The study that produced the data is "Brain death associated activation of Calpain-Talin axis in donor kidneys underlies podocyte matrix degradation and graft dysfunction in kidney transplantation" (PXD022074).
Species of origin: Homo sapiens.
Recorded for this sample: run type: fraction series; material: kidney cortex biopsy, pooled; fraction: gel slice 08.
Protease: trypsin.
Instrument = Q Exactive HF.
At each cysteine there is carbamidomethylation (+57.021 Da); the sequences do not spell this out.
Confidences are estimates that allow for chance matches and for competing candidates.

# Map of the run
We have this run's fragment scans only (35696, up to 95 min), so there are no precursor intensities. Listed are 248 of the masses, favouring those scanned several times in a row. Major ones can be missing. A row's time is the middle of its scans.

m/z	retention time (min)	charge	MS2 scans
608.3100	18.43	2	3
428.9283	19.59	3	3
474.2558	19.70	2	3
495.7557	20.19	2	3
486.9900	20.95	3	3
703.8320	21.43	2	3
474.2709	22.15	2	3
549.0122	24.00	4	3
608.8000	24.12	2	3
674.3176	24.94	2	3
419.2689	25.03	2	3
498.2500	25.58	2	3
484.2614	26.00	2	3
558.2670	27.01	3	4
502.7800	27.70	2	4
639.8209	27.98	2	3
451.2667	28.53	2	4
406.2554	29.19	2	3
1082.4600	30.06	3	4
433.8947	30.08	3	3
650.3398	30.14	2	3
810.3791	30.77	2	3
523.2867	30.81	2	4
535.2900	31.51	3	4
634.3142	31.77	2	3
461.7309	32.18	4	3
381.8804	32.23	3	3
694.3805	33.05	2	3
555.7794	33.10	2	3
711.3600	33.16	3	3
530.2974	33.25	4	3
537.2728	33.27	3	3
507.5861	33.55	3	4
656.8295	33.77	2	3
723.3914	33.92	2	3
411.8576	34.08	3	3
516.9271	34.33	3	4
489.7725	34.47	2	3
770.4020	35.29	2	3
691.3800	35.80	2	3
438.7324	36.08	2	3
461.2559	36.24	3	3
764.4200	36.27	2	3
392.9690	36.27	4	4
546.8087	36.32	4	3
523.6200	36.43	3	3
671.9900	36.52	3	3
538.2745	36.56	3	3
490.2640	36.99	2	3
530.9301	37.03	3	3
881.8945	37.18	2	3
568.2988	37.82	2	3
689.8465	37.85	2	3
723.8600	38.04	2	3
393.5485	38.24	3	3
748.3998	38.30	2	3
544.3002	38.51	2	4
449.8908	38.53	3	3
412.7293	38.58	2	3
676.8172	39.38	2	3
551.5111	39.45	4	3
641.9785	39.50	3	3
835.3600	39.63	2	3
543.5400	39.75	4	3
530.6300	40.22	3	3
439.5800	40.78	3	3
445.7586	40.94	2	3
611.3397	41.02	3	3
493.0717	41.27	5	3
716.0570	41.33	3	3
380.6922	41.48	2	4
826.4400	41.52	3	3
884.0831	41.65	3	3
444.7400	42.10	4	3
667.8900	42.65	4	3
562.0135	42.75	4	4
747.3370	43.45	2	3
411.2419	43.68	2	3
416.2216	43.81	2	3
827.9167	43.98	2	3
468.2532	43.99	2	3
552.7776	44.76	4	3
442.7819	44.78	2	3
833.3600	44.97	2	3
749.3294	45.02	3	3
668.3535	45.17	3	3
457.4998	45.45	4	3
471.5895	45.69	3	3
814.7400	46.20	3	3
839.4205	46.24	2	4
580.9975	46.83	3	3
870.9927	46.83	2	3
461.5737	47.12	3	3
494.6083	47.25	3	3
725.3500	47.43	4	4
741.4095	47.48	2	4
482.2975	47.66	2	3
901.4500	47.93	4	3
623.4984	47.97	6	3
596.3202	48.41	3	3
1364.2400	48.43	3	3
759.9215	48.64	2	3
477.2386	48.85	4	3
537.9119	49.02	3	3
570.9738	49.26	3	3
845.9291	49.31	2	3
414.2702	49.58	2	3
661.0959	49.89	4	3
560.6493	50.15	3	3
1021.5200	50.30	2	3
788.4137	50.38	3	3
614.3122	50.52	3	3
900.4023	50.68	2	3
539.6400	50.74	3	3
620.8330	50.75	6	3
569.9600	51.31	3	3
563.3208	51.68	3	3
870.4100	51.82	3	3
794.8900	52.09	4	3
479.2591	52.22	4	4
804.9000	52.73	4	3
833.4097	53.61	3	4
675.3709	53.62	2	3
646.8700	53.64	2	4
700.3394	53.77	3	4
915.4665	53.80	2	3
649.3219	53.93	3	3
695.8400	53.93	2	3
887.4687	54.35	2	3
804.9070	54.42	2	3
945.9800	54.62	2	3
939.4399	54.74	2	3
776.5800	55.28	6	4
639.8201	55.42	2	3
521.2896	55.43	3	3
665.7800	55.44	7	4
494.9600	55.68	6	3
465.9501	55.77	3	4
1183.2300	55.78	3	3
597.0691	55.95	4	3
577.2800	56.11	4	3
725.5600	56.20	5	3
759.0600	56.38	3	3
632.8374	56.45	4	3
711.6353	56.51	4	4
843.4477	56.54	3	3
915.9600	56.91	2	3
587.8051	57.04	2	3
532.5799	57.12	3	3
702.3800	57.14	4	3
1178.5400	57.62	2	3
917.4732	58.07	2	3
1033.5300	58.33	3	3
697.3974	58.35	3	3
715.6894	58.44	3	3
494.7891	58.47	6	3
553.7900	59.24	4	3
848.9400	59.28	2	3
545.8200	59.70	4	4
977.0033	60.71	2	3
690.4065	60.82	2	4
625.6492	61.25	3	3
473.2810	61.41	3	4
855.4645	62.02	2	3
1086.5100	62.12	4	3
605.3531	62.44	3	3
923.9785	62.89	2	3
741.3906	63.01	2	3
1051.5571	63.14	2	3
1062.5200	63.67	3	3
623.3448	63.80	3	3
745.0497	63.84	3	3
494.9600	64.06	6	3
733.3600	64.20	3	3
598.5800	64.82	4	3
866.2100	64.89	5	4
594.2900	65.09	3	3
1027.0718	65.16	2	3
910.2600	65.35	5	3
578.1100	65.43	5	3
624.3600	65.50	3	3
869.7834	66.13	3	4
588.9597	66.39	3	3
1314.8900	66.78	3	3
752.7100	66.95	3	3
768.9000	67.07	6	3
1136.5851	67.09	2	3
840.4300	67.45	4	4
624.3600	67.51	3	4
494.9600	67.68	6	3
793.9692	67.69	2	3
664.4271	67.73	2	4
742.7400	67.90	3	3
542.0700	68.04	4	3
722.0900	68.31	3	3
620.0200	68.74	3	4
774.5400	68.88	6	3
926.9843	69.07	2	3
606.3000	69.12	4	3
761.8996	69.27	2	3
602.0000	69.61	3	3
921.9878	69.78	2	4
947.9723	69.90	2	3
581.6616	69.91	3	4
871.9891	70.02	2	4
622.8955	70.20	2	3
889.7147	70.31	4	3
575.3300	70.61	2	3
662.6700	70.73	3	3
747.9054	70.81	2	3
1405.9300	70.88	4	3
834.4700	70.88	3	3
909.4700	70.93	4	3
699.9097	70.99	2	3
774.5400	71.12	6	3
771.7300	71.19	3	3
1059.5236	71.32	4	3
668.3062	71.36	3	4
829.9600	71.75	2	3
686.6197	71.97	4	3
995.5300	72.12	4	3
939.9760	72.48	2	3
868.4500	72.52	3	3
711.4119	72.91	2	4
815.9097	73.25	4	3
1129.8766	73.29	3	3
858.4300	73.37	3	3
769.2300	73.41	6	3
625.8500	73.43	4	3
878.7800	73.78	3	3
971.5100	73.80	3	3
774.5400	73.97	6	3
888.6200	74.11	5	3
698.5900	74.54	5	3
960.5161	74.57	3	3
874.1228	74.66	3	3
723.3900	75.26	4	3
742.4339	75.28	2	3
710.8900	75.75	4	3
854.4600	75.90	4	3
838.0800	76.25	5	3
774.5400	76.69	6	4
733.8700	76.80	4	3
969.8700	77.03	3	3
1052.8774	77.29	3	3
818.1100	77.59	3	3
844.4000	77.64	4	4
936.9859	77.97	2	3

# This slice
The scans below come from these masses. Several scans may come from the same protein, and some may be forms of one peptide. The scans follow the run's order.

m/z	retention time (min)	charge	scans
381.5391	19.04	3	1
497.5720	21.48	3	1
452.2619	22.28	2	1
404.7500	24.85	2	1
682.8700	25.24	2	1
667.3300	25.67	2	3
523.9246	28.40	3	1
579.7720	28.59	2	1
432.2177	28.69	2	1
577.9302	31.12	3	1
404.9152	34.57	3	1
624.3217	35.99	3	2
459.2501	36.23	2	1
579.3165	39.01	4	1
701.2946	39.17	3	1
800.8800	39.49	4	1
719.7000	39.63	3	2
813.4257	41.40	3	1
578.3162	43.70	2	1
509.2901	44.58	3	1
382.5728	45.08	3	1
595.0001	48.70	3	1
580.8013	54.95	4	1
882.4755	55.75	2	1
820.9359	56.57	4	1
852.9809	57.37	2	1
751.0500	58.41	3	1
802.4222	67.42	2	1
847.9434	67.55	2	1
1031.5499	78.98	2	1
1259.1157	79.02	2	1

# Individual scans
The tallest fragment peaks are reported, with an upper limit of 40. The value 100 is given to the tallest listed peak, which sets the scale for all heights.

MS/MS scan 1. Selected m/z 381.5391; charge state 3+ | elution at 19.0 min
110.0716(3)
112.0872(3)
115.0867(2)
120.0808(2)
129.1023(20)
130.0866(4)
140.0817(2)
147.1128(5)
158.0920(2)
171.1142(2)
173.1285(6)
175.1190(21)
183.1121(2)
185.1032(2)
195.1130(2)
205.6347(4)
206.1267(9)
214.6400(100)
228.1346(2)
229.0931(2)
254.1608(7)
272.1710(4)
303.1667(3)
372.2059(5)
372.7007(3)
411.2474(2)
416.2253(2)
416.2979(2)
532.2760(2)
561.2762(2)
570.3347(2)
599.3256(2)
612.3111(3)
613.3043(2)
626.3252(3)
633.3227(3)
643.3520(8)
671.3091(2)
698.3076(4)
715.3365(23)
Fragment ions: {"y1 +R": 175.12, "y3(2+) +PR": 214.64, "b3(2+) +RTG": 158.09, "b4 +T": 416.23, "b7 +PSD": 715.34, "y3-NH3": 411.25, "y3-NH3(2+)": 206.13, "y5-NH3": 613.30, "b7-NH3": 698.31, "PR internal": 254.16, "immonium R-NH3": 112.09}
Assignment: RTGTPSDPRR
How sure: highly likely
Runners-up: none
Protein: Catenin delta-1 (CTNND1, O60716)

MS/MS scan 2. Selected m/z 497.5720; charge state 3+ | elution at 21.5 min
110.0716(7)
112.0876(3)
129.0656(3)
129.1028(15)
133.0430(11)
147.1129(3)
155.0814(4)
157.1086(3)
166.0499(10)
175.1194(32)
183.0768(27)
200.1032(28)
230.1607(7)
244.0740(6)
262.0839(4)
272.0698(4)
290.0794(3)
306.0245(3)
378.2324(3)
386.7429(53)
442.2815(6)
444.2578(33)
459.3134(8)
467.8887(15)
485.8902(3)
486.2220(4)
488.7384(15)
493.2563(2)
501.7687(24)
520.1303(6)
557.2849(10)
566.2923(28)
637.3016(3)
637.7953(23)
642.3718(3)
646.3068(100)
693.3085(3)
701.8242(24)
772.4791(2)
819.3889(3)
Fragment ions: {"y1 +R": 175.12, "y3 +KR": 459.31, "y3(2+)": 230.16, "y6 +LAE": 772.48, "y6(2+)": 386.74, "y7(2+) +D": 444.26, "y8(2+) +D": 501.77, "y9(2+) +E": 566.29, "y10(2+) +C": 646.31, "b2 +AQ": 200.10, "y1-H2O": 157.11, "y5-NH3": 642.37, "y6-NH3(2+)": 378.23, "y8-NH3(2+)": 493.26, "y9-H2O(2+)": 557.28, "y10-H2O(2+)": 637.30, "y10-NH3(2+)": 637.80, "y11-NH3(2+)": 701.82, "b2-NH3": 183.08, "CE-CO internal": 262.08, "CE-H2O internal": 272.07, "CE internal": 290.08, "immonium R-NH3": 112.09, "immonium C(cam)": 133.04}
Assignment: AQCEDDLAEKRR
How sure: almost certain
Runners-up: none
Protein: Aspartyl/asparaginyl beta-hydroxylase (ASPH, Q12797)

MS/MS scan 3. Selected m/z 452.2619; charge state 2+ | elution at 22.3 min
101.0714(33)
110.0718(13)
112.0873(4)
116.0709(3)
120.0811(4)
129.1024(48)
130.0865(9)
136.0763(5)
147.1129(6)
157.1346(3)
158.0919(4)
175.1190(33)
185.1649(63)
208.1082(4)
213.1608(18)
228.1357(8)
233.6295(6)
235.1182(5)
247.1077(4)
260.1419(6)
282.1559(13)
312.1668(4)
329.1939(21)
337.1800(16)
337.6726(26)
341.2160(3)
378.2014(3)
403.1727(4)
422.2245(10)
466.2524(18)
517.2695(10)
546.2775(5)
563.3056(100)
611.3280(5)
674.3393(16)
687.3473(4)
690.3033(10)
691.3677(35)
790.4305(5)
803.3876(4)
Fragment ions: {"y1 +R": 175.12, "y3 +GP": 329.19, "y4 +H": 466.25, "y4(2+)": 233.63, "y5 +P": 563.31, "y5(2+)": 282.16, "y6 +Q": 691.37, "y7 +V": 790.43, "b2 +LV": 213.16, "b3 +Q": 341.22, "y1-NH3": 158.09, "y3-NH3": 312.17, "y5-NH3": 546.28, "y6-NH3": 674.34, "y6-NH3(2+)": 337.67, "a2": 185.16, "VQ internal": 228.14, "PH internal": 235.12, "immonium Q": 101.07, "immonium H": 110.07, "immonium R-NH3": 112.09}
Assignment: LVQPHGPR
How sure: almost certain
Runners-up: none
Protein: Diamine oxidase [copper-containing] (AOC1, P19801)

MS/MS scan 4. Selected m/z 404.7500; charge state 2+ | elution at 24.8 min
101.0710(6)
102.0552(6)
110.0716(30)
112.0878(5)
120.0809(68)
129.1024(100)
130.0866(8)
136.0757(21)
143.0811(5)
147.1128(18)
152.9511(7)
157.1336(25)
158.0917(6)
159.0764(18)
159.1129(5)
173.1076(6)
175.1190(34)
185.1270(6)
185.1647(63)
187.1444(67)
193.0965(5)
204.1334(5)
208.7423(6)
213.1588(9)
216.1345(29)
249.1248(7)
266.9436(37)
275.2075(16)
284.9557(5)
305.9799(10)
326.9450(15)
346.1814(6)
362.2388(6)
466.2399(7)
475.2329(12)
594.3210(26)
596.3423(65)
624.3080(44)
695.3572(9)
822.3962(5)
Fragment ions: {"y1 +K": 147.11, "y2 +K": 275.21, "y3 +S": 362.24, "y5 +SF": 596.34, "b2 +LV": 213.16, "y1-H2O": 129.10, "y1-NH3": 130.09, "a2": 185.16, "immonium F": 120.08}
Assignment: LVSFSKK
How sure: highly likely
Runners-up: none
Protein: Schlafen family member 5 (SLFN5, Q08AF3)

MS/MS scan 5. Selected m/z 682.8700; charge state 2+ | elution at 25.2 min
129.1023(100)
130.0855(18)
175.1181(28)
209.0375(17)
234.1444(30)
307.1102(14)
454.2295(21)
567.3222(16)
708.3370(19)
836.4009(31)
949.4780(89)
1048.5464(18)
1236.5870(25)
Fragment ions: {"y1 +R": 175.12, "y5": 708.34, "y6 +Q": 836.40, "y7 +L": 949.48, "y8 +V": 1048.55}
Assignment: KSTVLQQQYNR
How sure: almost certain
Runners-up: none
Protein: Talin-1 (TLN1, Q9Y490)

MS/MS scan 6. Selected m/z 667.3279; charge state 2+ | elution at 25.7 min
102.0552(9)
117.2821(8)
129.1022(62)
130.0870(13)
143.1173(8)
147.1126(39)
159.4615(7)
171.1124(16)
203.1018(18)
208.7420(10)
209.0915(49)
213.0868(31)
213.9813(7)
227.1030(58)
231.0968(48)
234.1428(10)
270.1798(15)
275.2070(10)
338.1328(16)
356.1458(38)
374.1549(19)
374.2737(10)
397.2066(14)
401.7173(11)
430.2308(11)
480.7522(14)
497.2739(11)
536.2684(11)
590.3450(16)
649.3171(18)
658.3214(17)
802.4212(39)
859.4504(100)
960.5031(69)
Fragment ions: {"y1 +K": 147.11, "y2 +K": 275.21, "y3 +V": 374.27, "y5 +SE": 590.35, "y7 +PD": 802.42, "y7(2+)": 401.72, "y8 +G": 859.45, "y8(2+)": 430.23, "y9 +T": 960.50, "y9(2+)": 480.75, "b3 +[Acetyl]-TTE": 374.15, "y1-H2O": 129.10, "y1-NH3": 130.09, "y10-H2O(2+)": 536.27, "b2-H2O": 227.10, "b3-H2O": 356.15, "prec-H2O(2+)": 658.32, "TE-CO internal": 203.10, "PD internal": 213.09, "TE internal": 231.10, "immonium E": 102.06}
Assignment: [Acetyl]-TTETGPDSEVKK
How sure: almost certain
Runners-up: none
Protein: Band 4.1-like protein 1 (EPB41L1, Q9H4G0)

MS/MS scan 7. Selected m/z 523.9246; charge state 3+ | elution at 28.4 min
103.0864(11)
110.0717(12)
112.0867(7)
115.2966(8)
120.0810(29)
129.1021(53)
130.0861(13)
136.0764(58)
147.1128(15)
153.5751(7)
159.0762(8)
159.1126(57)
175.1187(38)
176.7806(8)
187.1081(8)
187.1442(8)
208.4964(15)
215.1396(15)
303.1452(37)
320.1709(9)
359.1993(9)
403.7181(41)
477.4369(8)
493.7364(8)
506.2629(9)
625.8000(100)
Fragment ions: {"y1 +R": 175.12, "y3 +PS": 359.20, "y7(2+)": 403.72, "y11(2+)": 625.80, "b2 +YR": 320.17, "b2-NH3": 303.15, "immonium R-NH3": 112.09, "immonium Y": 136.08}
Assignment: YRPSMEGYRAPSR
How sure: highly likely
Runners-up: none
Protein: Catenin delta-1 (CTNND1, O60716)

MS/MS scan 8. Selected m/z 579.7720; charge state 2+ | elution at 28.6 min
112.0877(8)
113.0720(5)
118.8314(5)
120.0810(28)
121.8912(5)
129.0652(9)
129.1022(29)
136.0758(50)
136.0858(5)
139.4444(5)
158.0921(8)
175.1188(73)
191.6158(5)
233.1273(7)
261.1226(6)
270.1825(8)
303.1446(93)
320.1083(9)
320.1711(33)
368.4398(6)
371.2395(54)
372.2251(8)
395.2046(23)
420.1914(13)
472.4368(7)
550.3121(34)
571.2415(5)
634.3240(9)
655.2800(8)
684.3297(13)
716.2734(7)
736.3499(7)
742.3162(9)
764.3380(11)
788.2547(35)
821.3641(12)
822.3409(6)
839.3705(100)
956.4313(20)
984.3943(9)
Compared with scan 7, this peptide measures about 411.22 Da lighter. The peaks in common include that scan's b2 and y1. Moved by the same mass, divided by the ion's charge: scan 7's y11(2+) to 420.19 (y7(2+) here).
Fragment ions: {"y1 +R": 175.12, "y3 +GY": 395.20, "y5 +ME": 655.28, "y6 +S": 742.32, "y7 +P": 839.37, "y7(2+)": 420.19, "b2 +YR": 320.17, "b6": 764.34, "b7 +G": 821.36, "y1-NH3": 158.09, "y7-NH3": 822.34, "b2-NH3": 303.14, "immonium R-NH3": 112.09, "immonium Y": 136.08}
Assignment: YRPSMEGYR
How sure: almost certain
Runners-up: none
Protein: Catenin delta-1 (CTNND1, O60716)

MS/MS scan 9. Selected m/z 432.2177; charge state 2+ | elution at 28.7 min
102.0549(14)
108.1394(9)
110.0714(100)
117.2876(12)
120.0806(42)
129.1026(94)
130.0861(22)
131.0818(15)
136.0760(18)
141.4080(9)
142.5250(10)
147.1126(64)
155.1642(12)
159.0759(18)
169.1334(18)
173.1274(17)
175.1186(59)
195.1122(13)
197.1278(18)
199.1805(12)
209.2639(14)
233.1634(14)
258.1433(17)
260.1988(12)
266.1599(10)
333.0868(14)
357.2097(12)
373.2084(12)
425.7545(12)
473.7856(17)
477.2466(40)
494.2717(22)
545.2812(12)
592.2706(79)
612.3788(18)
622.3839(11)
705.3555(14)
Fragment ions: {"y1 +K": 147.11, "y2 +I": 260.20, "y4 +GC": 477.25, "y5 +D": 592.27, "y6 +I": 705.36, "b2 +AS": 159.08, "y1-H2O": 129.10, "y1-NH3": 130.09, "a2": 131.08, "DGC internal": 333.09}
Assignment: ASIDGCIK
How sure: almost certain
Runners-up: none
Protein: Schlafen family member 5 (SLFN5, Q08AF3)

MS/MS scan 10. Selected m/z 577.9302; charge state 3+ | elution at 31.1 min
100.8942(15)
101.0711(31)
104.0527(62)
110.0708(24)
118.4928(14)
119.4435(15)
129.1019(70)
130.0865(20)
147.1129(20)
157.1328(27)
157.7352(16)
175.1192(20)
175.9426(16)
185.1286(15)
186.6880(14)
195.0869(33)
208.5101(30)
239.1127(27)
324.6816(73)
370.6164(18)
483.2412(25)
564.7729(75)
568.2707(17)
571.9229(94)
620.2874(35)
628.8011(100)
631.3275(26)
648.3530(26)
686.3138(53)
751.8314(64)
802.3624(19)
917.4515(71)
Fragment ions: {"y1 +R": 175.12, "y5": 648.35, "y5(2+)": 324.68, "y8(2+) +STE": 483.24, "y9(2+) +Y": 564.77, "y10(2+) +Q": 628.80, "y11(2+) +D": 686.31, "y12(2+) +M": 751.83, "y13(2+) +T": 802.36, "y5-NH3": 631.33, "y10-NH3(2+)": 620.29, "a1": 101.07, "prec-H2O(3+)": 571.92, "immonium M": 104.05}
Assignment: QTMDQYSTEPGRYR
How sure: almost certain
Runners-up: none
Protein: Amino acid transporter heavy chain SLC3A1 (SLC3A1, Q07837)

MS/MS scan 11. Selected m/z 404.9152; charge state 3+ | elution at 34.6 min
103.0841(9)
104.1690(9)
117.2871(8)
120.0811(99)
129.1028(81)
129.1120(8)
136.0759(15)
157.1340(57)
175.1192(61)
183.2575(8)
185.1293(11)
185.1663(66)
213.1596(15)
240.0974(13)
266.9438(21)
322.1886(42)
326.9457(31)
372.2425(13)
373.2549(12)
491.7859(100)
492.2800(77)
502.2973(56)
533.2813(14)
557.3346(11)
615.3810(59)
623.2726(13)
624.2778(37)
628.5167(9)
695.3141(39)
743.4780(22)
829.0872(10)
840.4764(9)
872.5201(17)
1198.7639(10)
Fragment ions: {"y1 +R": 175.12, "y3 +VV": 373.25, "y4 +E": 502.30, "y5 +I": 615.38, "y6 +K": 743.48, "y6(2+)": 372.24, "y7 +E": 872.52, "y9(2+) +LQ": 557.33, "b2 +VL": 213.16, "b7": 840.48, "y8-H2O(2+)": 491.79, "y8-NH3(2+)": 492.28, "a2": 185.17, "immonium R": 129.11}
Assignment: VLQEKIEVVR
How sure: almost certain
Runners-up: none
Protein: Sarcolemmal membrane-associated protein (SLMAP, Q14BN4)

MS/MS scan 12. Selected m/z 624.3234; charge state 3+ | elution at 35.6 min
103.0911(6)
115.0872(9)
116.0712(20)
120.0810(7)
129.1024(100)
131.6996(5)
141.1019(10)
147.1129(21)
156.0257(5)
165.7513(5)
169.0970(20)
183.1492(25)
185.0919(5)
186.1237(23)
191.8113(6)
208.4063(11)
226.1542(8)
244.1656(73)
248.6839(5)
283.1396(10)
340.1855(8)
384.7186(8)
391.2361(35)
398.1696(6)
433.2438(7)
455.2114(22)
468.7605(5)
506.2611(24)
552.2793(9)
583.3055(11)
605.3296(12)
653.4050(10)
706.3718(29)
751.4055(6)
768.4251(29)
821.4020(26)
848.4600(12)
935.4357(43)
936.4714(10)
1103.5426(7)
Fragment ions: {"y1 +K": 147.11, "y2 +P": 244.17, "y3 +F": 391.24, "y4 +D": 506.26, "y5 +V": 605.33, "y6 +T": 706.37, "y7 +D": 821.40, "y8 +N": 935.44, "y10 +PA": 1103.54, "y10(2+)": 552.28, "b2 +GK": 186.12, "b6": 653.41, "b7 +D": 768.43, "b7(2+)": 384.72, "b8(2+) +P": 433.24, "b9(2+) +A": 468.76, "b11(2+) +ND": 583.31, "y1-H2O": 129.10, "y2-H2O": 226.15, "b2-NH3": 169.10, "b7-NH3": 751.41, "b8-NH3": 848.46, "PAN internal": 283.14, "PIE internal": 340.19, "DPAN internal": 398.17, "PIED internal": 455.21, "immonium F": 120.08}
Assignment: GKKPIEDPANDTVDFPK
How sure: almost certain
Runners-up: none
Protein: Catenin delta-1 (CTNND1, O60716)

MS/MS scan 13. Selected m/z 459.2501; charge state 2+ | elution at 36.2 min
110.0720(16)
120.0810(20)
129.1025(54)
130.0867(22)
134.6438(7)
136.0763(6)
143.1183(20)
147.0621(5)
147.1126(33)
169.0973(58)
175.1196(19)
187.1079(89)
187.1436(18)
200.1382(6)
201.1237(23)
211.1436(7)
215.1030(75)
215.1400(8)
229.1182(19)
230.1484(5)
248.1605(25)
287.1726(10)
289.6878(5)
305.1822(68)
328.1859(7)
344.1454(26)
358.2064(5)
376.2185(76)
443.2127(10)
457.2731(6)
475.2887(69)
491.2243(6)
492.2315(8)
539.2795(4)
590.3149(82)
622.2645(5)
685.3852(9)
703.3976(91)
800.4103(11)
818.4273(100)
Fragment ions: {"y1 +K": 147.11, "y2 +T": 248.16, "y3 +G": 305.18, "y4 +A": 376.22, "y5 +V": 475.29, "y6 +D": 590.31, "y7 +L": 703.40, "y8 +D": 818.43, "b2 +VD": 215.10, "b3 +L": 328.19, "b4 +D": 443.21, "y1-H2O": 129.10, "y1-NH3": 130.09, "y2-H2O": 230.15, "y3-H2O": 287.17, "y4-H2O": 358.21, "y5-H2O": 457.27, "y7-H2O": 685.39, "y8-H2O": 800.41, "a2": 187.11, "DL-CO internal": 201.12, "DL internal": 229.12, "DLD internal": 344.15}
Assignment: VDLDVAGTK
How sure: almost certain
Runners-up: none
Protein: Diamine oxidase [copper-containing] (AOC1, P19801)

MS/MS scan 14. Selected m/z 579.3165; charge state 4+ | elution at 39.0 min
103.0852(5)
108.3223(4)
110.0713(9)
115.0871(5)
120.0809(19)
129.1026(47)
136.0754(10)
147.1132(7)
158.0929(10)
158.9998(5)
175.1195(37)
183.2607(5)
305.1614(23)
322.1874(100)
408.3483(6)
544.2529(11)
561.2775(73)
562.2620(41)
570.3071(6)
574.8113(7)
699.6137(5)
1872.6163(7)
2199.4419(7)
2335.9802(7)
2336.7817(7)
Fragment ions: no assignments
Assignment: unidentified

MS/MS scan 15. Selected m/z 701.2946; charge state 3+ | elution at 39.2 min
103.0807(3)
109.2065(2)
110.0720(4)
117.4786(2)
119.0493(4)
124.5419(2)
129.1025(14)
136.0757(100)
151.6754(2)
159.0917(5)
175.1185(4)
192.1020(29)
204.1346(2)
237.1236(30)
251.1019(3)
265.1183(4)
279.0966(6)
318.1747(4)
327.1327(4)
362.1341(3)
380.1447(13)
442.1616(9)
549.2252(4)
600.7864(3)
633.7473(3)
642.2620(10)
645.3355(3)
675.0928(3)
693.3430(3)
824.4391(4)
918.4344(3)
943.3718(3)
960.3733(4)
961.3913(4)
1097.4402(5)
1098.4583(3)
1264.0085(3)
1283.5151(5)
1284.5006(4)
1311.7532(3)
Fragment ions: {"y2 +GK": 204.13, "y3 +N": 318.17, "y8": 960.37, "y9 +H": 1097.44, "y9(2+)": 549.23, "y10 +W": 1283.52, "y10(2+)": 642.26, "b2 +YT": 265.12, "b3 +D": 380.14, "y1-H2O": 129.10, "y8-NH3": 943.37, "y10-NH3(2+)": 633.75, "y15-NH3(2+)": 961.39, "b3-H2O": 362.13, "a2": 237.12, "DY-CO internal": 251.10, "DY internal": 279.10, "YY internal": 327.13, "DYY internal": 442.16, "immonium H": 110.07, "immonium Y": 136.08, "immonium W": 159.09}
Assignment: YTDYYIWHDCTHENGK
How sure: highly likely
Runners-up: none
Protein: Amino acid transporter heavy chain SLC3A1 (SLC3A1, Q07837)

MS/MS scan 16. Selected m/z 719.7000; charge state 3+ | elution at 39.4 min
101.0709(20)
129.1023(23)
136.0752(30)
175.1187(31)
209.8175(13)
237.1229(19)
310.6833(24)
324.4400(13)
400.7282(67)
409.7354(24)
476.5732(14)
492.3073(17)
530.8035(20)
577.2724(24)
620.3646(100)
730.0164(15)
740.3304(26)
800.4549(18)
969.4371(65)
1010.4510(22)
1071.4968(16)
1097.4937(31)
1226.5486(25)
Fragment ions: {"y1 +R": 175.12, "y4 +SWE": 577.27, "y5 +Y": 740.33, "y7 +TQ": 969.44, "y8 +Q": 1097.49, "y9 +E": 1226.55, "b4": 492.31, "b5 +Q": 620.36, "b5(2+)": 310.68, "b7(2+) +PT": 409.74, "b9(2+) +LE": 530.80, "b7-H2O": 800.45, "b7-H2O(2+)": 400.73, "immonium Q": 101.07, "immonium Y": 136.08}
Assignment: HRVVQPTLEQTQYSWER
How sure: almost certain
Runners-up: none
Protein: Diamine oxidase [copper-containing] (AOC1, P19801)

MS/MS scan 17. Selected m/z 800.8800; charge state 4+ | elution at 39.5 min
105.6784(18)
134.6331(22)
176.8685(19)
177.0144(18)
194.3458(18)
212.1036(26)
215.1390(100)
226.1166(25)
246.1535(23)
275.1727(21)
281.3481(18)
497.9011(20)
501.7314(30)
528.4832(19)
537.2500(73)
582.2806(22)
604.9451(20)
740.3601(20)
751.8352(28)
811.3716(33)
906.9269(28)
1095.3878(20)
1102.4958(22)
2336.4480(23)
Fragment ions: {"y3 +GAK": 275.17, "y5 +CF": 582.28, "y8 +AAS": 811.37, "y11 +GPH": 1102.50, "y15(2+)": 751.84, "y18(2+) +PNV": 906.93, "y18(3+)": 604.95, "a2": 215.14, "PN internal": 212.10, "PQ internal": 226.12}
Assignment: EIPQAERYQEAAPNVANNTGPHAASCFGAK as its M+2 isotope
How sure: about even
Runners-up: EIPQ[Deamidated]AERYQEAAPNVANNTGPHAASCFGAK as its M+1 isotope (less likely); EIPQAERYQ[Deamidated]EAAPNVANNTGPHAASCFGAK as its M+1 isotope (less likely)
The 1 Da shift has two readings: isotope or deamidation.
Protein: Catenin delta-1 (CTNND1, O60716), if the peptide is right

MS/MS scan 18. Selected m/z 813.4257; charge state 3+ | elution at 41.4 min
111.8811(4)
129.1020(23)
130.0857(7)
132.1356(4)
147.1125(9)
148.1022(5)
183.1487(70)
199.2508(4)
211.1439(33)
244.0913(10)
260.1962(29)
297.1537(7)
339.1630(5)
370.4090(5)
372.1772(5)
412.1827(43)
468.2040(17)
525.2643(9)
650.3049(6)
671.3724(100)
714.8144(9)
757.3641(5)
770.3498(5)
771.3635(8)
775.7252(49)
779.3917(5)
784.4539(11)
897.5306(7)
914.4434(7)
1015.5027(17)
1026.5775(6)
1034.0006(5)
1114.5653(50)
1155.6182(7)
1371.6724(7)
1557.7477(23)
Fragment ions: {"y1 +K": 147.11, "y2 +I": 260.20, "y6": 671.37, "y7 +L": 784.45, "y8 +L": 897.53, "y9 +E": 1026.58, "y10 +E": 1155.62, "y17(2+)": 1015.50, "y19(2+) +PT": 1114.57, "y20(3+) +P": 775.73, "b2 +LP": 211.14, "b7": 771.36, "y1-H2O": 129.10, "y1-NH3": 130.09, "a2": 183.15, "QD internal": 244.09, "PAQ internal": 297.15, "EEL internal": 372.18, "PAQD internal": 412.18, "PAQDI internal": 525.26}
Assignment: LPPTTTCQQQKEELLPAQDIK
How sure: almost certain
Runners-up: none
Protein: Complement factor B (CFB, P00751)

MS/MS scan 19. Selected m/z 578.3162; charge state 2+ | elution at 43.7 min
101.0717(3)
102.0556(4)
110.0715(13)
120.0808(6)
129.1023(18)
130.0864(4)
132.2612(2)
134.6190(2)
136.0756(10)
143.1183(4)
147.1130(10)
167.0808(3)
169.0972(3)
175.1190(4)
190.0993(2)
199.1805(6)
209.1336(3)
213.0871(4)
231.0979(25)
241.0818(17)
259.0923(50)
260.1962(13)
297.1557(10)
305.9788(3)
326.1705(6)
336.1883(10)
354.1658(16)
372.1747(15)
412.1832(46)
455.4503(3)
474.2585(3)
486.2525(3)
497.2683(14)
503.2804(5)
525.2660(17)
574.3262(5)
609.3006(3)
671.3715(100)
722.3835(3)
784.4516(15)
Compared with scan 18, the neutral mass is about 1282.64 Da lighter. The peaks in common include that scan's y1, y2, y6 and y7.
Fragment ions: {"y1 +K": 147.11, "y2 +I": 260.20, "y4 +QD": 503.28, "y6 +PA": 671.37, "y6(2+)": 336.19, "y7 +L": 784.45, "b2 +EE": 259.09, "b3 +L": 372.17, "y1-H2O": 129.10, "y1-NH3": 130.09, "y4-NH3": 486.25, "b2-H2O": 241.08, "b3-H2O": 354.17, "a1": 102.06, "a2": 231.10, "PA internal": 169.10, "PAQ internal": 297.16, "PAQD internal": 412.18, "PAQDI internal": 525.27, "immonium Q": 101.07}
Assignment: EELLPAQDIK
How sure: almost certain
Runners-up: none
Protein: Complement factor B (CFB, P00751)

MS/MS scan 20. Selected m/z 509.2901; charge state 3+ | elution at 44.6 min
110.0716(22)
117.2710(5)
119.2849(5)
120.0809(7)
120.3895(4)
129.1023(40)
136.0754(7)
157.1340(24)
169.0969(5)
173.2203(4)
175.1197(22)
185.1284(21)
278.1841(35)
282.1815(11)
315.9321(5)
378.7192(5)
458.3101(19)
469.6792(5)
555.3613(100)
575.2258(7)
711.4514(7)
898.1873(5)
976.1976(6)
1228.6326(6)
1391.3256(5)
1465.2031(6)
Fragment ions: {"y1 +R": 175.12, "y4 +ALV": 458.31, "y5 +P": 555.36, "y5(2+)": 278.18, "y7 +GV": 711.45, "b2 +IA": 185.13, "a2": 157.13, "PA internal": 169.10, "PAL internal": 282.18}
Assignment: IAIKNCDGVPALVR
How sure: highly likely
Runners-up: none
Protein: Catenin delta-1 (CTNND1, O60716)

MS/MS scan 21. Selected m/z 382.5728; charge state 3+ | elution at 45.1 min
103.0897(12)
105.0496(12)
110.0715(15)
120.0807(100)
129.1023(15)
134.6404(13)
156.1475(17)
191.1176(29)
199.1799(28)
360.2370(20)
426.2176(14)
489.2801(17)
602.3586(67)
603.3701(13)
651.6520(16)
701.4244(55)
Fragment ions: {"y3 +GKR": 360.24, "y4 +E": 489.28, "y5 +L": 602.36, "y6 +V": 701.42, "a2": 199.18, "immonium F": 120.08}
Assignment: IIAFVLEGKR
How sure: highly likely
Runners-up: none
Protein: Trans-Golgi network integral membrane protein 2 (TGOLN2, O43493)

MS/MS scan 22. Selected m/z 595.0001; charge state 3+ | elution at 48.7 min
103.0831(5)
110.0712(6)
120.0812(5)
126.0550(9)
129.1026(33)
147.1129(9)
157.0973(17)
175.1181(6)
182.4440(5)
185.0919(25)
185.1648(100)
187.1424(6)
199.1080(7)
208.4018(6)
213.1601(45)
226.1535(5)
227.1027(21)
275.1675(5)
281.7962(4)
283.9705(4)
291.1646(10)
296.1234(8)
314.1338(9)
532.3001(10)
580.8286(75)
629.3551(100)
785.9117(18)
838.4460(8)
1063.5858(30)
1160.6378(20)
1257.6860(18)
Fragment ions: {"y1 +K": 147.11, "y3 +GS": 291.16, "y8": 838.45, "y10 +PK": 1063.59, "y10(2+)": 532.30, "y11 +P": 1160.64, "y11(2+)": 580.83, "y12 +P": 1257.69, "y12(2+)": 629.36, "y15(2+) +SPE": 785.91, "b2 +LV": 213.16, "y1-H2O": 129.10, "a2": 185.16, "SP-CO internal": 157.10, "SP internal": 185.09, "PE-CO internal": 199.11, "PK internal": 226.15, "PE internal": 227.10, "SPE-H2O internal": 296.12, "SPE internal": 314.13, "immonium F": 120.08}
Assignment: LVSPEPPPKGFLVMGSK
How sure: highly likely
Runners-up: none
Protein: Band 4.1-like protein 1 (EPB41L1, Q9H4G0)

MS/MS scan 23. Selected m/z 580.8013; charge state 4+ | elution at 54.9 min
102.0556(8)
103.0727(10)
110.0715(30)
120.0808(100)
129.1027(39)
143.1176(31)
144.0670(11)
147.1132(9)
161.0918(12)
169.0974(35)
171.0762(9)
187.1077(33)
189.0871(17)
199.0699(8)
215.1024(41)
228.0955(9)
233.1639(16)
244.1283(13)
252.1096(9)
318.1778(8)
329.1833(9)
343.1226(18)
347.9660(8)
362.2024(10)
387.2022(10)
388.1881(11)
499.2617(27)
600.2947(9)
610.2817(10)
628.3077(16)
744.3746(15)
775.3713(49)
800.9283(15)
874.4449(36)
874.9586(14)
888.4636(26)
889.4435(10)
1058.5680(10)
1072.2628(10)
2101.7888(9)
Fragment ions: {"y1 +K": 147.11, "y3 +NT": 362.20, "y4 +H": 499.26, "y5 +E": 628.31, "y6 +F": 775.37, "y6(2+)": 388.19, "y7 +I": 888.46, "y9 +GL": 1058.57, "y13(2+)": 744.37, "y14(2+) +L": 800.93, "y15(2+) +F": 874.44, "b2 +VD": 215.10, "y1-H2O": 129.10, "a2": 187.11, "TS-CO internal": 161.09, "TS-H2O internal": 171.08, "TS internal": 189.09, "DK internal": 244.13, "HN internal": 252.11, "immonium E": 102.06, "immonium H": 110.07, "immonium F": 120.08}
Assignment: VDTSGIFLDKGEGLIFEHNTK
How sure: almost certain
Runners-up: none
Protein: Amino acid transporter heavy chain SLC3A1 (SLC3A1, Q07837)

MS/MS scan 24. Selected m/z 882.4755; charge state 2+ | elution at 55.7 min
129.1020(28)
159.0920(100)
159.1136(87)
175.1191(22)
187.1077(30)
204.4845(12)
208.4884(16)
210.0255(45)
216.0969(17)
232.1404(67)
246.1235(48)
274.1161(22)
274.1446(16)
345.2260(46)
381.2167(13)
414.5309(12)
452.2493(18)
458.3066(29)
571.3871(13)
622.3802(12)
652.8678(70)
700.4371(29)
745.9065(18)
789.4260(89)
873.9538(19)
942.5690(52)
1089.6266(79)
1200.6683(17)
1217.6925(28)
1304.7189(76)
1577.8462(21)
Fragment ions: {"y1 +R": 175.12, "y2 +G": 232.14, "y3 +L": 345.23, "y4 +L": 458.31, "y5 +I": 571.39, "y6 +E": 700.44, "y8 +NK": 942.57, "y9 +F": 1089.63, "y10 +Q": 1217.69, "y11 +S": 1304.72, "y11(2+)": 652.87, "y12(2+) +W": 745.91, "y13 +S": 1577.85, "y13(2+)": 789.43, "b2 +SV": 187.11, "b3 +S": 274.14, "y10-NH3": 1200.67, "a2": 159.11, "prec-NH3(2+)": 873.95, "SQ internal": 216.10, "SW-CO internal": 246.12, "SW internal": 274.12, "immonium W": 159.09}
Assignment: SVSWSQFNKEILLGR
How sure: almost certain
Runners-up: none
Protein: Signal transducer and activator of transcription 6 (STAT6, P42226)

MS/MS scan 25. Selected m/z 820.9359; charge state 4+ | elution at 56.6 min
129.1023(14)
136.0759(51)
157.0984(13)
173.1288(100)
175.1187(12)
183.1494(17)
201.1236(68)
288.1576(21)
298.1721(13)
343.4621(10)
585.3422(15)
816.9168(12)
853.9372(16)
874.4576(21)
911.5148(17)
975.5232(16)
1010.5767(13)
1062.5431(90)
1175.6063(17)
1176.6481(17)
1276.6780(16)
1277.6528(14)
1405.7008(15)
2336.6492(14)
Fragment ions: {"y5": 585.34, "y8 +STT": 874.46, "y9 +T": 975.52, "y10 +S": 1062.54, "y11 +L": 1175.61, "y12 +T": 1276.68, "y13 +E": 1405.70, "b2 +SL": 201.12, "b3 +S": 288.16, "b9": 911.51, "b10 +V": 1010.58, "y1-H2O": 129.10, "a2": 173.13, "immonium Y": 136.08}
Assignment: SLSPIIGKDVLTSTYGATAETLSTSTTTHVTK
How sure: highly likely
Runners-up: none
Protein: Band 4.1-like protein 1 (EPB41L1, Q9H4G0)

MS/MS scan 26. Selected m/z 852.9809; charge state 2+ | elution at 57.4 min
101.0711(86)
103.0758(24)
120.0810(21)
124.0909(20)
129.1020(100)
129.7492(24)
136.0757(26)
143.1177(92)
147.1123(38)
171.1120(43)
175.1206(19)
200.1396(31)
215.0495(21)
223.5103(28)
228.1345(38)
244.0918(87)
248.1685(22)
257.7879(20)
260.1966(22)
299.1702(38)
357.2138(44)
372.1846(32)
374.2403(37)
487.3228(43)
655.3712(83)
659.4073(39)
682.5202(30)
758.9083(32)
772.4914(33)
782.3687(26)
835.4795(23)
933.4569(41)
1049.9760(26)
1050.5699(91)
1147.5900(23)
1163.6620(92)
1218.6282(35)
Fragment ions: {"y1 +K": 147.11, "y2 +I": 260.20, "y3 +N": 374.24, "y4 +L": 487.32, "y6 +TA": 659.41, "y7 +I": 772.49, "y9 +DY": 1050.57, "y10 +L": 1163.66, "b2 +GI": 171.11, "b3 +Q": 299.17, "b6 +DKL": 655.37, "b8 +DY": 933.46, "b10 +IT": 1147.59, "b11 +A": 1218.63, "y1-H2O": 129.10, "y3-NH3": 357.21, "y13-H2O(2+)": 758.91, "a2": 143.12, "LN-CO internal": 200.14, "LN internal": 228.13, "QD internal": 244.09, "QDK internal": 372.18, "immonium Q": 101.07, "immonium Y": 136.08}
Assignment: GIQDKLDYITALNIK
How sure: almost certain
Runners-up: none
Protein: Amino acid transporter heavy chain SLC3A1 (SLC3A1, Q07837)

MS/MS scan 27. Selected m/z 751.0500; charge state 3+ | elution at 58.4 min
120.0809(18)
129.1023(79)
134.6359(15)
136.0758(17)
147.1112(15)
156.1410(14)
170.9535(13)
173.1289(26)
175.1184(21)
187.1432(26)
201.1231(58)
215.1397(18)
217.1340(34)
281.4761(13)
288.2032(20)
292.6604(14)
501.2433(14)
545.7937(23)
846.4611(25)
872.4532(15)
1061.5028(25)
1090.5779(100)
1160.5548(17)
Fragment ions: {"y1 +K": 147.11, "y8": 846.46, "y10 +PF": 1090.58, "y10(2+)": 545.79, "b2 +VT": 201.12, "b10": 1061.50, "b11 +V": 1160.55, "y1-H2O": 129.10, "a2": 173.13, "TI-CO internal": 187.14, "TI internal": 215.14, "immonium F": 120.08}
Assignment: VTISGEEKCGVPFTDLLDAAK as its M+1 isotope
How sure: highly likely
Runners-up: none
Protein: AMP deaminase 2 (AMPD2, Q01433)

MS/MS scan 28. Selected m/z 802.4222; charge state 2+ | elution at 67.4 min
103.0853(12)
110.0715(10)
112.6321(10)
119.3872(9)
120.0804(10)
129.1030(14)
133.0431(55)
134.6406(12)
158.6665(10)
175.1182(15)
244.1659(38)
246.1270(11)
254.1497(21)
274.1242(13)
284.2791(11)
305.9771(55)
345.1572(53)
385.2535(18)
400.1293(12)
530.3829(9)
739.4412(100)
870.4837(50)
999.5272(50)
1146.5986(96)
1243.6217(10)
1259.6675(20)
Fragment ions: {"y1 +R": 175.12, "y3 +PL": 385.25, "y7": 739.44, "y8 +M": 870.48, "y9 +E": 999.53, "y10 +F": 1146.60, "y11 +L": 1259.67, "b3 +ALC": 345.16, "GVP internal": 254.15, "immonium F": 120.08, "immonium C(cam)": 133.04}
Assignment: ALCLFEMPTGVPLR
How sure: almost certain
Runners-up: none
Protein: Diamine oxidase [copper-containing] (AOC1, P19801)

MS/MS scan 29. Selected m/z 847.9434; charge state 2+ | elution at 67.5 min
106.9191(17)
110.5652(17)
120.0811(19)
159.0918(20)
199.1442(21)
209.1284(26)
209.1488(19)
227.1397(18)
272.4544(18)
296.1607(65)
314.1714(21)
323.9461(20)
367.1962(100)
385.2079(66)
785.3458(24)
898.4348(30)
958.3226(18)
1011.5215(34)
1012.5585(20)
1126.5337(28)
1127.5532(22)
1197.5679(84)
Fragment ions: {"y6": 785.35, "y7 +L": 898.43, "y8 +L": 1011.52, "y9 +D": 1126.53, "y10 +A": 1197.57, "b2 +[Acetyl]-AL": 227.14, "b3 +S": 314.17, "b4 +A": 385.21, "b2-H2O": 209.13, "b3-H2O": 296.16, "b4-H2O": 367.20, "a2": 199.14}
Assignment: [Acetyl]-ALSAIADLLTNEHER
How sure: highly likely
Runners-up: none
Protein: Catenin delta-1 (CTNND1, O60716)

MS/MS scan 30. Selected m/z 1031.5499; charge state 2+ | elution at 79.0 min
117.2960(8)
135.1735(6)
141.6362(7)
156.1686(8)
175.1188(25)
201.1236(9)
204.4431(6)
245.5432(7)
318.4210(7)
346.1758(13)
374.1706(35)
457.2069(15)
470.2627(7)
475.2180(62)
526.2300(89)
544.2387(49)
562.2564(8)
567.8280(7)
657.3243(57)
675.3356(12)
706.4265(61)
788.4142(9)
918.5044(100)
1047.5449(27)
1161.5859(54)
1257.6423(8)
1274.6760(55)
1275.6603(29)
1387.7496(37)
Fragment ions: {"y1 +R": 175.12, "y6": 706.43, "y8 +PD": 918.50, "y9 +E": 1047.54, "y10 +N": 1161.59, "y11 +L": 1274.68, "y12 +L": 1387.75, "b3 +[Gln->pyro-Glu]-QYV": 374.17, "b4 +T": 475.22, "b5 +S": 562.26, "b6 +L": 675.34, "b7 +L": 788.41, "y11-NH3": 1257.64, "b4-H2O": 457.21, "b5-H2O": 544.24, "b6-H2O": 657.32, "a3": 346.18, "VT internal": 201.12, "LLNE internal": 470.26}
Assignment: [Gln->pyro-Glu]-QYVTSLLLNEPDGTFLLR
How sure: almost certain
Runners-up: none
Protein: Signal transducer and activator of transcription 6 (STAT6, P42226)

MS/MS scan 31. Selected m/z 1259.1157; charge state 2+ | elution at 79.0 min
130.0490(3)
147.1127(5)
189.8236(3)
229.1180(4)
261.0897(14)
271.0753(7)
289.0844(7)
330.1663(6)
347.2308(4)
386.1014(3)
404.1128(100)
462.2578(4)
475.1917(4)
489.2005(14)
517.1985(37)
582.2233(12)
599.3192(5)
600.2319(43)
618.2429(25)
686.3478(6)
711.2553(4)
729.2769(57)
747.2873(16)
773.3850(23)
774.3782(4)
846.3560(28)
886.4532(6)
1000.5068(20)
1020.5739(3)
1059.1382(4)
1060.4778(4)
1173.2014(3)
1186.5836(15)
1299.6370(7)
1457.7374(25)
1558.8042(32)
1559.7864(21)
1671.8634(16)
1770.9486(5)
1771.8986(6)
Fragment ions: {"y1 +K": 147.11, "y3 +SI": 347.23, "y4 +D": 462.26, "y5 +H": 599.32, "y6 +S": 686.35, "y7 +S": 773.39, "y8 +L": 886.45, "y9 +N": 1000.51, "y10 +W": 1186.58, "y13 +GTL": 1457.74, "y14 +T": 1558.80, "y15 +I": 1671.86, "y16 +V": 1770.95, "b2 +[Delta:H(2)C(2)]-DM[Oxidation]": 289.08, "b3 +D": 404.11, "b4 +L": 517.20, "b5 +T": 618.24, "b6 +E": 747.29, "b7 +V": 846.36, "b9 +IT": 1060.48, "b2-H2O": 271.08, "b3-H2O": 386.10, "b5-H2O": 600.23, "b6-H2O": 729.28, "a2": 261.09, "a4": 489.20, "DL internal": 229.12, "DLT internal": 330.17}
Assignment: [Delta:H(2)C(2)]-DM[Oxidation]DLTEVITGTLWNLSSHDSIK
How sure: highly likely
Runners-up: none
Protein: Catenin delta-1 (CTNND1, O60716)

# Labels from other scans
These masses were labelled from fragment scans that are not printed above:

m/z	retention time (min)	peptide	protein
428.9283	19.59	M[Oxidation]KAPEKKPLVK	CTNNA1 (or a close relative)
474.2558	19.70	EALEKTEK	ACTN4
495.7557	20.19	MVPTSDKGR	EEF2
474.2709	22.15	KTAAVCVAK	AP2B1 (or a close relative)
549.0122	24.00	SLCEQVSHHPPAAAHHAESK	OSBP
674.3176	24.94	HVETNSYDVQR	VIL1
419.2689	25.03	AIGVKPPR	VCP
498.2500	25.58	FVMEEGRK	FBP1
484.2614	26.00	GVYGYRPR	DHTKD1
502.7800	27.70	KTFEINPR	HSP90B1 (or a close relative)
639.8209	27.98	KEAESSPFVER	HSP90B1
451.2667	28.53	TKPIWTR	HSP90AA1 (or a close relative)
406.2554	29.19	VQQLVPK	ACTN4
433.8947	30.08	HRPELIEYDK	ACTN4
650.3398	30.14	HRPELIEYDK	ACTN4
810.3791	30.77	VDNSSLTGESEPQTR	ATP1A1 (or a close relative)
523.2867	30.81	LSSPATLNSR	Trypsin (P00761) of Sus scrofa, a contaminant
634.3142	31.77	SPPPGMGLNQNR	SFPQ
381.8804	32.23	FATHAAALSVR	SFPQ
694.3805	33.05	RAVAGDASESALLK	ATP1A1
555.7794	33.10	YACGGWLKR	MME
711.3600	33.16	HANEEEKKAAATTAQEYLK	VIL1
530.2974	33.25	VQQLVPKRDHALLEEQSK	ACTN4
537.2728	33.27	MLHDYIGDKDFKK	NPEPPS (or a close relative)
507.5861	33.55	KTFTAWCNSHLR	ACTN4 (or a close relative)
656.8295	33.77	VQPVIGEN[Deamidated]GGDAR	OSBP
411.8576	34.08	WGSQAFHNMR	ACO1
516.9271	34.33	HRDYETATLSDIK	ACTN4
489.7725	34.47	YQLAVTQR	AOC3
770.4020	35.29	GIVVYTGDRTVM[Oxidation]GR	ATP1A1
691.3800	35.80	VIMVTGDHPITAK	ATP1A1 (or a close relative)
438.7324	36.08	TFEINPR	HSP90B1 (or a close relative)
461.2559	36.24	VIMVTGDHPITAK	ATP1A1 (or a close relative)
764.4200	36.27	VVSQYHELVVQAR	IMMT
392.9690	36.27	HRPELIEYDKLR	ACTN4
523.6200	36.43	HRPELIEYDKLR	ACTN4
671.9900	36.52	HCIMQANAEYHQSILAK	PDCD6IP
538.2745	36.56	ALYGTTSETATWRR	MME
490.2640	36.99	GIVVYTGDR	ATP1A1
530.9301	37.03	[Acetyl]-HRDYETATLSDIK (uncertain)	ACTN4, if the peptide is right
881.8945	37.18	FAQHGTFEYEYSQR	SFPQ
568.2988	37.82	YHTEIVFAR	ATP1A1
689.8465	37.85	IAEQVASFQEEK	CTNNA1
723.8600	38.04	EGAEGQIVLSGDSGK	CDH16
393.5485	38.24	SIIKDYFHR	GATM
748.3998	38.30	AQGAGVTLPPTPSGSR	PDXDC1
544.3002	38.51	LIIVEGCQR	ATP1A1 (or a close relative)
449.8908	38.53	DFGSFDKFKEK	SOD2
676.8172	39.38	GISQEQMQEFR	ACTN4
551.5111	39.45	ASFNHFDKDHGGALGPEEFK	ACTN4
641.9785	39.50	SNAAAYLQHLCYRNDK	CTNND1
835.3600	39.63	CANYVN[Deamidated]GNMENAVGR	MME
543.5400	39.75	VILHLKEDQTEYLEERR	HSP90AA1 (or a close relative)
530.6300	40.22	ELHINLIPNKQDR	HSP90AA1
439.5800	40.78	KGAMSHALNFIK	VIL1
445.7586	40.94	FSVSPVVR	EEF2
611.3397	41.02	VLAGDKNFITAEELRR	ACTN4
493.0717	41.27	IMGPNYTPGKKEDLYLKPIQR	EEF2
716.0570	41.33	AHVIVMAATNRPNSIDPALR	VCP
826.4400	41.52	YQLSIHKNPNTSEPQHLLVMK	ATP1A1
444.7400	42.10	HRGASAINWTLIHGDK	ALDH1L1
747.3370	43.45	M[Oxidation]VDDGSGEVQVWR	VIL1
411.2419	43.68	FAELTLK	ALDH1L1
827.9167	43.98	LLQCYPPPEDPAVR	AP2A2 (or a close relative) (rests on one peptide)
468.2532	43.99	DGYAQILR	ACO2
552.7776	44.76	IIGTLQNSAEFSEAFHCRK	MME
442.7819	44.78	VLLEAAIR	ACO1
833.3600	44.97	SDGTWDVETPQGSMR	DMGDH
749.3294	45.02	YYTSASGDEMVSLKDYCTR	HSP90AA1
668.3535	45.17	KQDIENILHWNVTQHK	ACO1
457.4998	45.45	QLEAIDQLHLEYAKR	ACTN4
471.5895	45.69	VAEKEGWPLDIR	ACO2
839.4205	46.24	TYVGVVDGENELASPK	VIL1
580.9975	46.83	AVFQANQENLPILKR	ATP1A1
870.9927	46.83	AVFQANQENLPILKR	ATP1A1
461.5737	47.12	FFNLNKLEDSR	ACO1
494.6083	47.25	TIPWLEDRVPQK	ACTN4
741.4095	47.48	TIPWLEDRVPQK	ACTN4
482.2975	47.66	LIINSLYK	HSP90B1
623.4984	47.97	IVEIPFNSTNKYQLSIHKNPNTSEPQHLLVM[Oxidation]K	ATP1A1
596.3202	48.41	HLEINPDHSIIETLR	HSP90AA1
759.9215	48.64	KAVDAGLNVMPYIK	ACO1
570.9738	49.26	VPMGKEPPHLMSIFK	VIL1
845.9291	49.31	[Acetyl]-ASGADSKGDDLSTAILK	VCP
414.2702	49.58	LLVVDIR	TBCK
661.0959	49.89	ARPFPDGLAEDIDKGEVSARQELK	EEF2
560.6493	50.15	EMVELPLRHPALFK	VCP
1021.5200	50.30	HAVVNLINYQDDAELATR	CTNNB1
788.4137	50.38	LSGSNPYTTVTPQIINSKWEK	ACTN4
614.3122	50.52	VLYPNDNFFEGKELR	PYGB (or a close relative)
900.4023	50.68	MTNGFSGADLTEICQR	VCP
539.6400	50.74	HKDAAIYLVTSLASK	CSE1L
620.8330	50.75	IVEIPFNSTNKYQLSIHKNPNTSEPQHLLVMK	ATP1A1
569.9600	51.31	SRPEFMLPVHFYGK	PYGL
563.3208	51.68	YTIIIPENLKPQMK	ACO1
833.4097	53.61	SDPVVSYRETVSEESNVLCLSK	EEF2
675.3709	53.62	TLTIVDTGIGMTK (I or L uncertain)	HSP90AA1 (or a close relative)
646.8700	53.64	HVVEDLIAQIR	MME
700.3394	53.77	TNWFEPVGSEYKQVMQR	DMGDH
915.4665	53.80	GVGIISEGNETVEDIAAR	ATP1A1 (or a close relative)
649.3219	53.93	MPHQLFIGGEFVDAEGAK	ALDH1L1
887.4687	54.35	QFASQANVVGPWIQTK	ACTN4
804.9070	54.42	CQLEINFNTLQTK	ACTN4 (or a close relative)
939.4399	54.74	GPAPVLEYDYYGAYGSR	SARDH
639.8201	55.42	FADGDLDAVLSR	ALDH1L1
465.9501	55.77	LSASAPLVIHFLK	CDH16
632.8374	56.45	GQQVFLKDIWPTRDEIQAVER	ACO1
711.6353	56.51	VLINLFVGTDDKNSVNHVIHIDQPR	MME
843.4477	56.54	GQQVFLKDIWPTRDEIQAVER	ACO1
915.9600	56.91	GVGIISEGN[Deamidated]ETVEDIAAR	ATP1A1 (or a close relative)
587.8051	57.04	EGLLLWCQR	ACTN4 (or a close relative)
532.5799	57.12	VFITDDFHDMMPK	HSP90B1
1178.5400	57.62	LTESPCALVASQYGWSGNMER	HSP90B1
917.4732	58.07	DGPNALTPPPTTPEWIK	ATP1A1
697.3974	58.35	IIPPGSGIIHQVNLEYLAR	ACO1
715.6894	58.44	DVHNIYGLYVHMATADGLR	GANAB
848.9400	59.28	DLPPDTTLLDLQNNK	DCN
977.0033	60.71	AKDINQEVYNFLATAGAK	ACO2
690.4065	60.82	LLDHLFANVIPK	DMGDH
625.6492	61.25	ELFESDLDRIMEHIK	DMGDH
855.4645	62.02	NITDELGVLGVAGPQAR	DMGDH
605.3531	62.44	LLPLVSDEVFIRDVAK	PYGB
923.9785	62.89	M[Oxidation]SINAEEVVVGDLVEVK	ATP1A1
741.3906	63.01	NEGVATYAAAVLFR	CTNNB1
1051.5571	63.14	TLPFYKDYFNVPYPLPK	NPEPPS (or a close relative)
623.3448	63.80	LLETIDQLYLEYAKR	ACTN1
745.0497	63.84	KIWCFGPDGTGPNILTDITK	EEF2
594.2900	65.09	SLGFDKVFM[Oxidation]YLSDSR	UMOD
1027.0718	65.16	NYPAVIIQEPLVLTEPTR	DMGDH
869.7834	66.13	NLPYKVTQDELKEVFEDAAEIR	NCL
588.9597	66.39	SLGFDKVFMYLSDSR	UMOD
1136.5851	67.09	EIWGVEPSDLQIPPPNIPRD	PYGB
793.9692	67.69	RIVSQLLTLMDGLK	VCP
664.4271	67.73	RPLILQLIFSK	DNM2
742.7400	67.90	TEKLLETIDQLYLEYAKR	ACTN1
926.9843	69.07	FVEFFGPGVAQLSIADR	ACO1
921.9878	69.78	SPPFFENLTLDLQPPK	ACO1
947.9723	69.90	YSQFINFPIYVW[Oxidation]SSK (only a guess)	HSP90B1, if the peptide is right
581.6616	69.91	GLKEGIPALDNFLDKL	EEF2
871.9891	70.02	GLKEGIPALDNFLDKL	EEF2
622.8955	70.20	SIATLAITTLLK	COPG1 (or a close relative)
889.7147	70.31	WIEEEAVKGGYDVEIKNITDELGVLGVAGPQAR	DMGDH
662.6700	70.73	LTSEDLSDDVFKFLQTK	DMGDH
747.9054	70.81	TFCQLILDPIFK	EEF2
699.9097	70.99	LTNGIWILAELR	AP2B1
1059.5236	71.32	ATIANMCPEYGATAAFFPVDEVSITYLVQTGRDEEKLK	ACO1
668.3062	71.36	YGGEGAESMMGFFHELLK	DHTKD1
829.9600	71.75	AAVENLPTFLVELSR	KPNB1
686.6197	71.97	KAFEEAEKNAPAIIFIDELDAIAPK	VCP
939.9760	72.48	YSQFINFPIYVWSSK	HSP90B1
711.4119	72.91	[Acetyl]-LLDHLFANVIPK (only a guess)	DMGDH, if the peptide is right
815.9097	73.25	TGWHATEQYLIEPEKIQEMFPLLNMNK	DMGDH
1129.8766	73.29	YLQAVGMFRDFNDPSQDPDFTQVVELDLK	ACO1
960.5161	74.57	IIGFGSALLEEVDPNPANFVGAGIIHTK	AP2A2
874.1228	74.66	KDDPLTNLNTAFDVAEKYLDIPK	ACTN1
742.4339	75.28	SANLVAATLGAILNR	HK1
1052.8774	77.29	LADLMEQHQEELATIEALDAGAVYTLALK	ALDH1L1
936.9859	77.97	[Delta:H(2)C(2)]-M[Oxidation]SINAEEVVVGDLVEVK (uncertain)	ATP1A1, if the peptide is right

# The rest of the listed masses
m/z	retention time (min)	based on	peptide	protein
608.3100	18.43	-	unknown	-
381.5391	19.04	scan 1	RTGTPSDPRR	CTNND1
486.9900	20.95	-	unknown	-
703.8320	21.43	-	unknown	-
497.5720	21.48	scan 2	AQCEDDLAEKRR	ASPH
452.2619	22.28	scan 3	LVQPHGPR	AOC1
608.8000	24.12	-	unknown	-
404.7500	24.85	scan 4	LVSFSKK	SLFN5
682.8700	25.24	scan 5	KSTVLQQQYNR	TLN1
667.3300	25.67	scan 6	[Acetyl]-TTETGPDSEVKK	EPB41L1
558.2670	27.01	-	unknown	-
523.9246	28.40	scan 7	YRPSMEGYRAPSR	CTNND1
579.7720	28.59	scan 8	YRPSMEGYR	CTNND1
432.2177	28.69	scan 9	ASIDGCIK	SLFN5
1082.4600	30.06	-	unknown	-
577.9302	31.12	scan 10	QTMDQYSTEPGRYR	SLC3A1
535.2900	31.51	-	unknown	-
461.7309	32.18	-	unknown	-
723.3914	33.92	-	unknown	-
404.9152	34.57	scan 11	VLQEKIEVVR	SLMAP
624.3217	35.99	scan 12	GKKPIEDPANDTVDFPK	CTNND1
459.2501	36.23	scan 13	VDLDVAGTK	AOC1
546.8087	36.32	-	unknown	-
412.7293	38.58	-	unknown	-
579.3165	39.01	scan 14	unknown	-
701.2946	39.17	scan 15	YTDYYIWHDCTHENGK	SLC3A1
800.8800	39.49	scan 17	EIPQAERYQEAAPNVANNTGPHAASCFGAK as its M+2 isotope (only a guess)	CTNND1, if the peptide is right
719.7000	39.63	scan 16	HRVVQPTLEQTQYSWER	AOC1
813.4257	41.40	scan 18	LPPTTTCQQQKEELLPAQDIK	CFB
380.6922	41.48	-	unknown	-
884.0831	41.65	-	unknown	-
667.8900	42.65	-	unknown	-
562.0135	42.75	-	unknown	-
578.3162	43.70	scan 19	EELLPAQDIK	CFB
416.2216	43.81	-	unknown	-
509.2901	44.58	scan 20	IAIKNCDGVPALVR	CTNND1
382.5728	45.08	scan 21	IIAFVLEGKR	TGOLN2
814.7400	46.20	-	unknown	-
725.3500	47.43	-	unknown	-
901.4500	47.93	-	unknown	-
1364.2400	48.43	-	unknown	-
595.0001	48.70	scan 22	LVSPEPPPKGFLVMGSK	EPB41L1
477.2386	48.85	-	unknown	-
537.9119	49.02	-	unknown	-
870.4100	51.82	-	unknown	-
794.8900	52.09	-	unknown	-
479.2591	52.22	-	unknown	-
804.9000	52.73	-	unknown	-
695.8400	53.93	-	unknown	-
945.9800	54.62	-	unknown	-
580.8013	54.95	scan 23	VDTSGIFLDKGEGLIFEHNTK	SLC3A1
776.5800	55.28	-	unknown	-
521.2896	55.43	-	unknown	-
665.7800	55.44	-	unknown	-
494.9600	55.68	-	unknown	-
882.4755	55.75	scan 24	SVSWSQFNKEILLGR	STAT6
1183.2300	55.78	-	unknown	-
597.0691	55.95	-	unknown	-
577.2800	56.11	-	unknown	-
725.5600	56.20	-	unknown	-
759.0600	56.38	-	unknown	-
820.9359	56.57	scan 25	SLSPIIGKDVLTSTYGATAETLSTSTTTHVTK	EPB41L1
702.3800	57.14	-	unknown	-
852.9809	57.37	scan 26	GIQDKLDYITALNIK	SLC3A1
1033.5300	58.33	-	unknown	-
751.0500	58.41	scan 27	VTISGEEKCGVPFTDLLDAAK as its M+1 isotope	AMPD2
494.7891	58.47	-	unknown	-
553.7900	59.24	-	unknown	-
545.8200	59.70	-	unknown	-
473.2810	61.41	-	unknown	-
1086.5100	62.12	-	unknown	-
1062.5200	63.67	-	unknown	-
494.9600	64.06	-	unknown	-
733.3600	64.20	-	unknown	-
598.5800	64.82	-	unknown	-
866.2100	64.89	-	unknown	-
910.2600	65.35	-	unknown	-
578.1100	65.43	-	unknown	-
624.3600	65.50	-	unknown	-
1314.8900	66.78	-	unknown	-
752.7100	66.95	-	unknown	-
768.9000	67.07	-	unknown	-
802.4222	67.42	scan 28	ALCLFEMPTGVPLR	AOC1
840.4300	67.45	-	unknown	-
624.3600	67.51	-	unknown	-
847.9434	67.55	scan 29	[Acetyl]-ALSAIADLLTNEHER	CTNND1
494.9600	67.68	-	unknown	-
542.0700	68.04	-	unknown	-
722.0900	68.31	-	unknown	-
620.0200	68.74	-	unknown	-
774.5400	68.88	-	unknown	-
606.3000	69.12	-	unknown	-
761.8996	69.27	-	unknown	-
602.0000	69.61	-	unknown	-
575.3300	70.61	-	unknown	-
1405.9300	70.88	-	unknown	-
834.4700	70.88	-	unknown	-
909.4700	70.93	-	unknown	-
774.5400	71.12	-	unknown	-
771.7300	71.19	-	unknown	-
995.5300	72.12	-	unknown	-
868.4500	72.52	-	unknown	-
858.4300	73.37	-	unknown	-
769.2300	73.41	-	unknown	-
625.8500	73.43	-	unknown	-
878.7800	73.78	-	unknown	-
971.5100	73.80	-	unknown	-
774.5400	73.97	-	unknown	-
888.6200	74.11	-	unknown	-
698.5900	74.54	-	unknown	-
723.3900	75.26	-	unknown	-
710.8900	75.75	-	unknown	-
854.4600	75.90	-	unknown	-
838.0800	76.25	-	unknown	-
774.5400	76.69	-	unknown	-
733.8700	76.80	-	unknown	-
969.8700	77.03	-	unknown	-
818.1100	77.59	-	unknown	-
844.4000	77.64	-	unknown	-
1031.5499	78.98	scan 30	[Gln->pyro-Glu]-QYVTSLLLNEPDGTFLLR	STAT6
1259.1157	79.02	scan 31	[Delta:H(2)C(2)]-DM[Oxidation]DLTEVITGTLWNLSSHDSIK	CTNND1

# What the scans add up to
- Scans 1, 7, 8, 12, 20, 29 and 31: 7 peptides of Catenin delta-1 (CTNND1, O60716). These scans cover residues 241-253, 307-316, 445-458, 465-486, 632-648 and 711-725 of its 968 residues. Scan 17 may belong here too.
- Scans 3, 13, 16 and 28: 4 peptides of Diamine oxidase [copper-containing] (AOC1, P19801). These scans cover residues 302-309, 415-428, 518-526 and 547-563 of its 751 residues.
- Scans 4 and 9: 2 peptides of Schlafen family member 5 (SLFN5, Q08AF3). These scans cover residues 253-260 and 618-624 of its 891 residues.
- Scans 6, 22 and 25: 3 peptides of Band 4.1-like protein 1 (EPB41L1, Q9H4G0). These scans cover residues 2-13, 376-392 and 782-813 of its 881 residues.
- Scans 10, 15, 23 and 26: 4 peptides of Amino acid transporter heavy chain SLC3A1 (SLC3A1, Q07837). These scans cover residues 144-158, 233-248, 366-379 and 633-653 of its 685 residues.
- Scans 18 and 19: 2 peptides of Complement factor B (CFB, P00751). These scans cover residues 609-629 of its 764 residues.
- Scans 24 and 30: 2 peptides of Signal transducer and activator of transcription 6 (STAT6, P42226). These scans cover residues 496-510 and 545-562 of its 847 residues.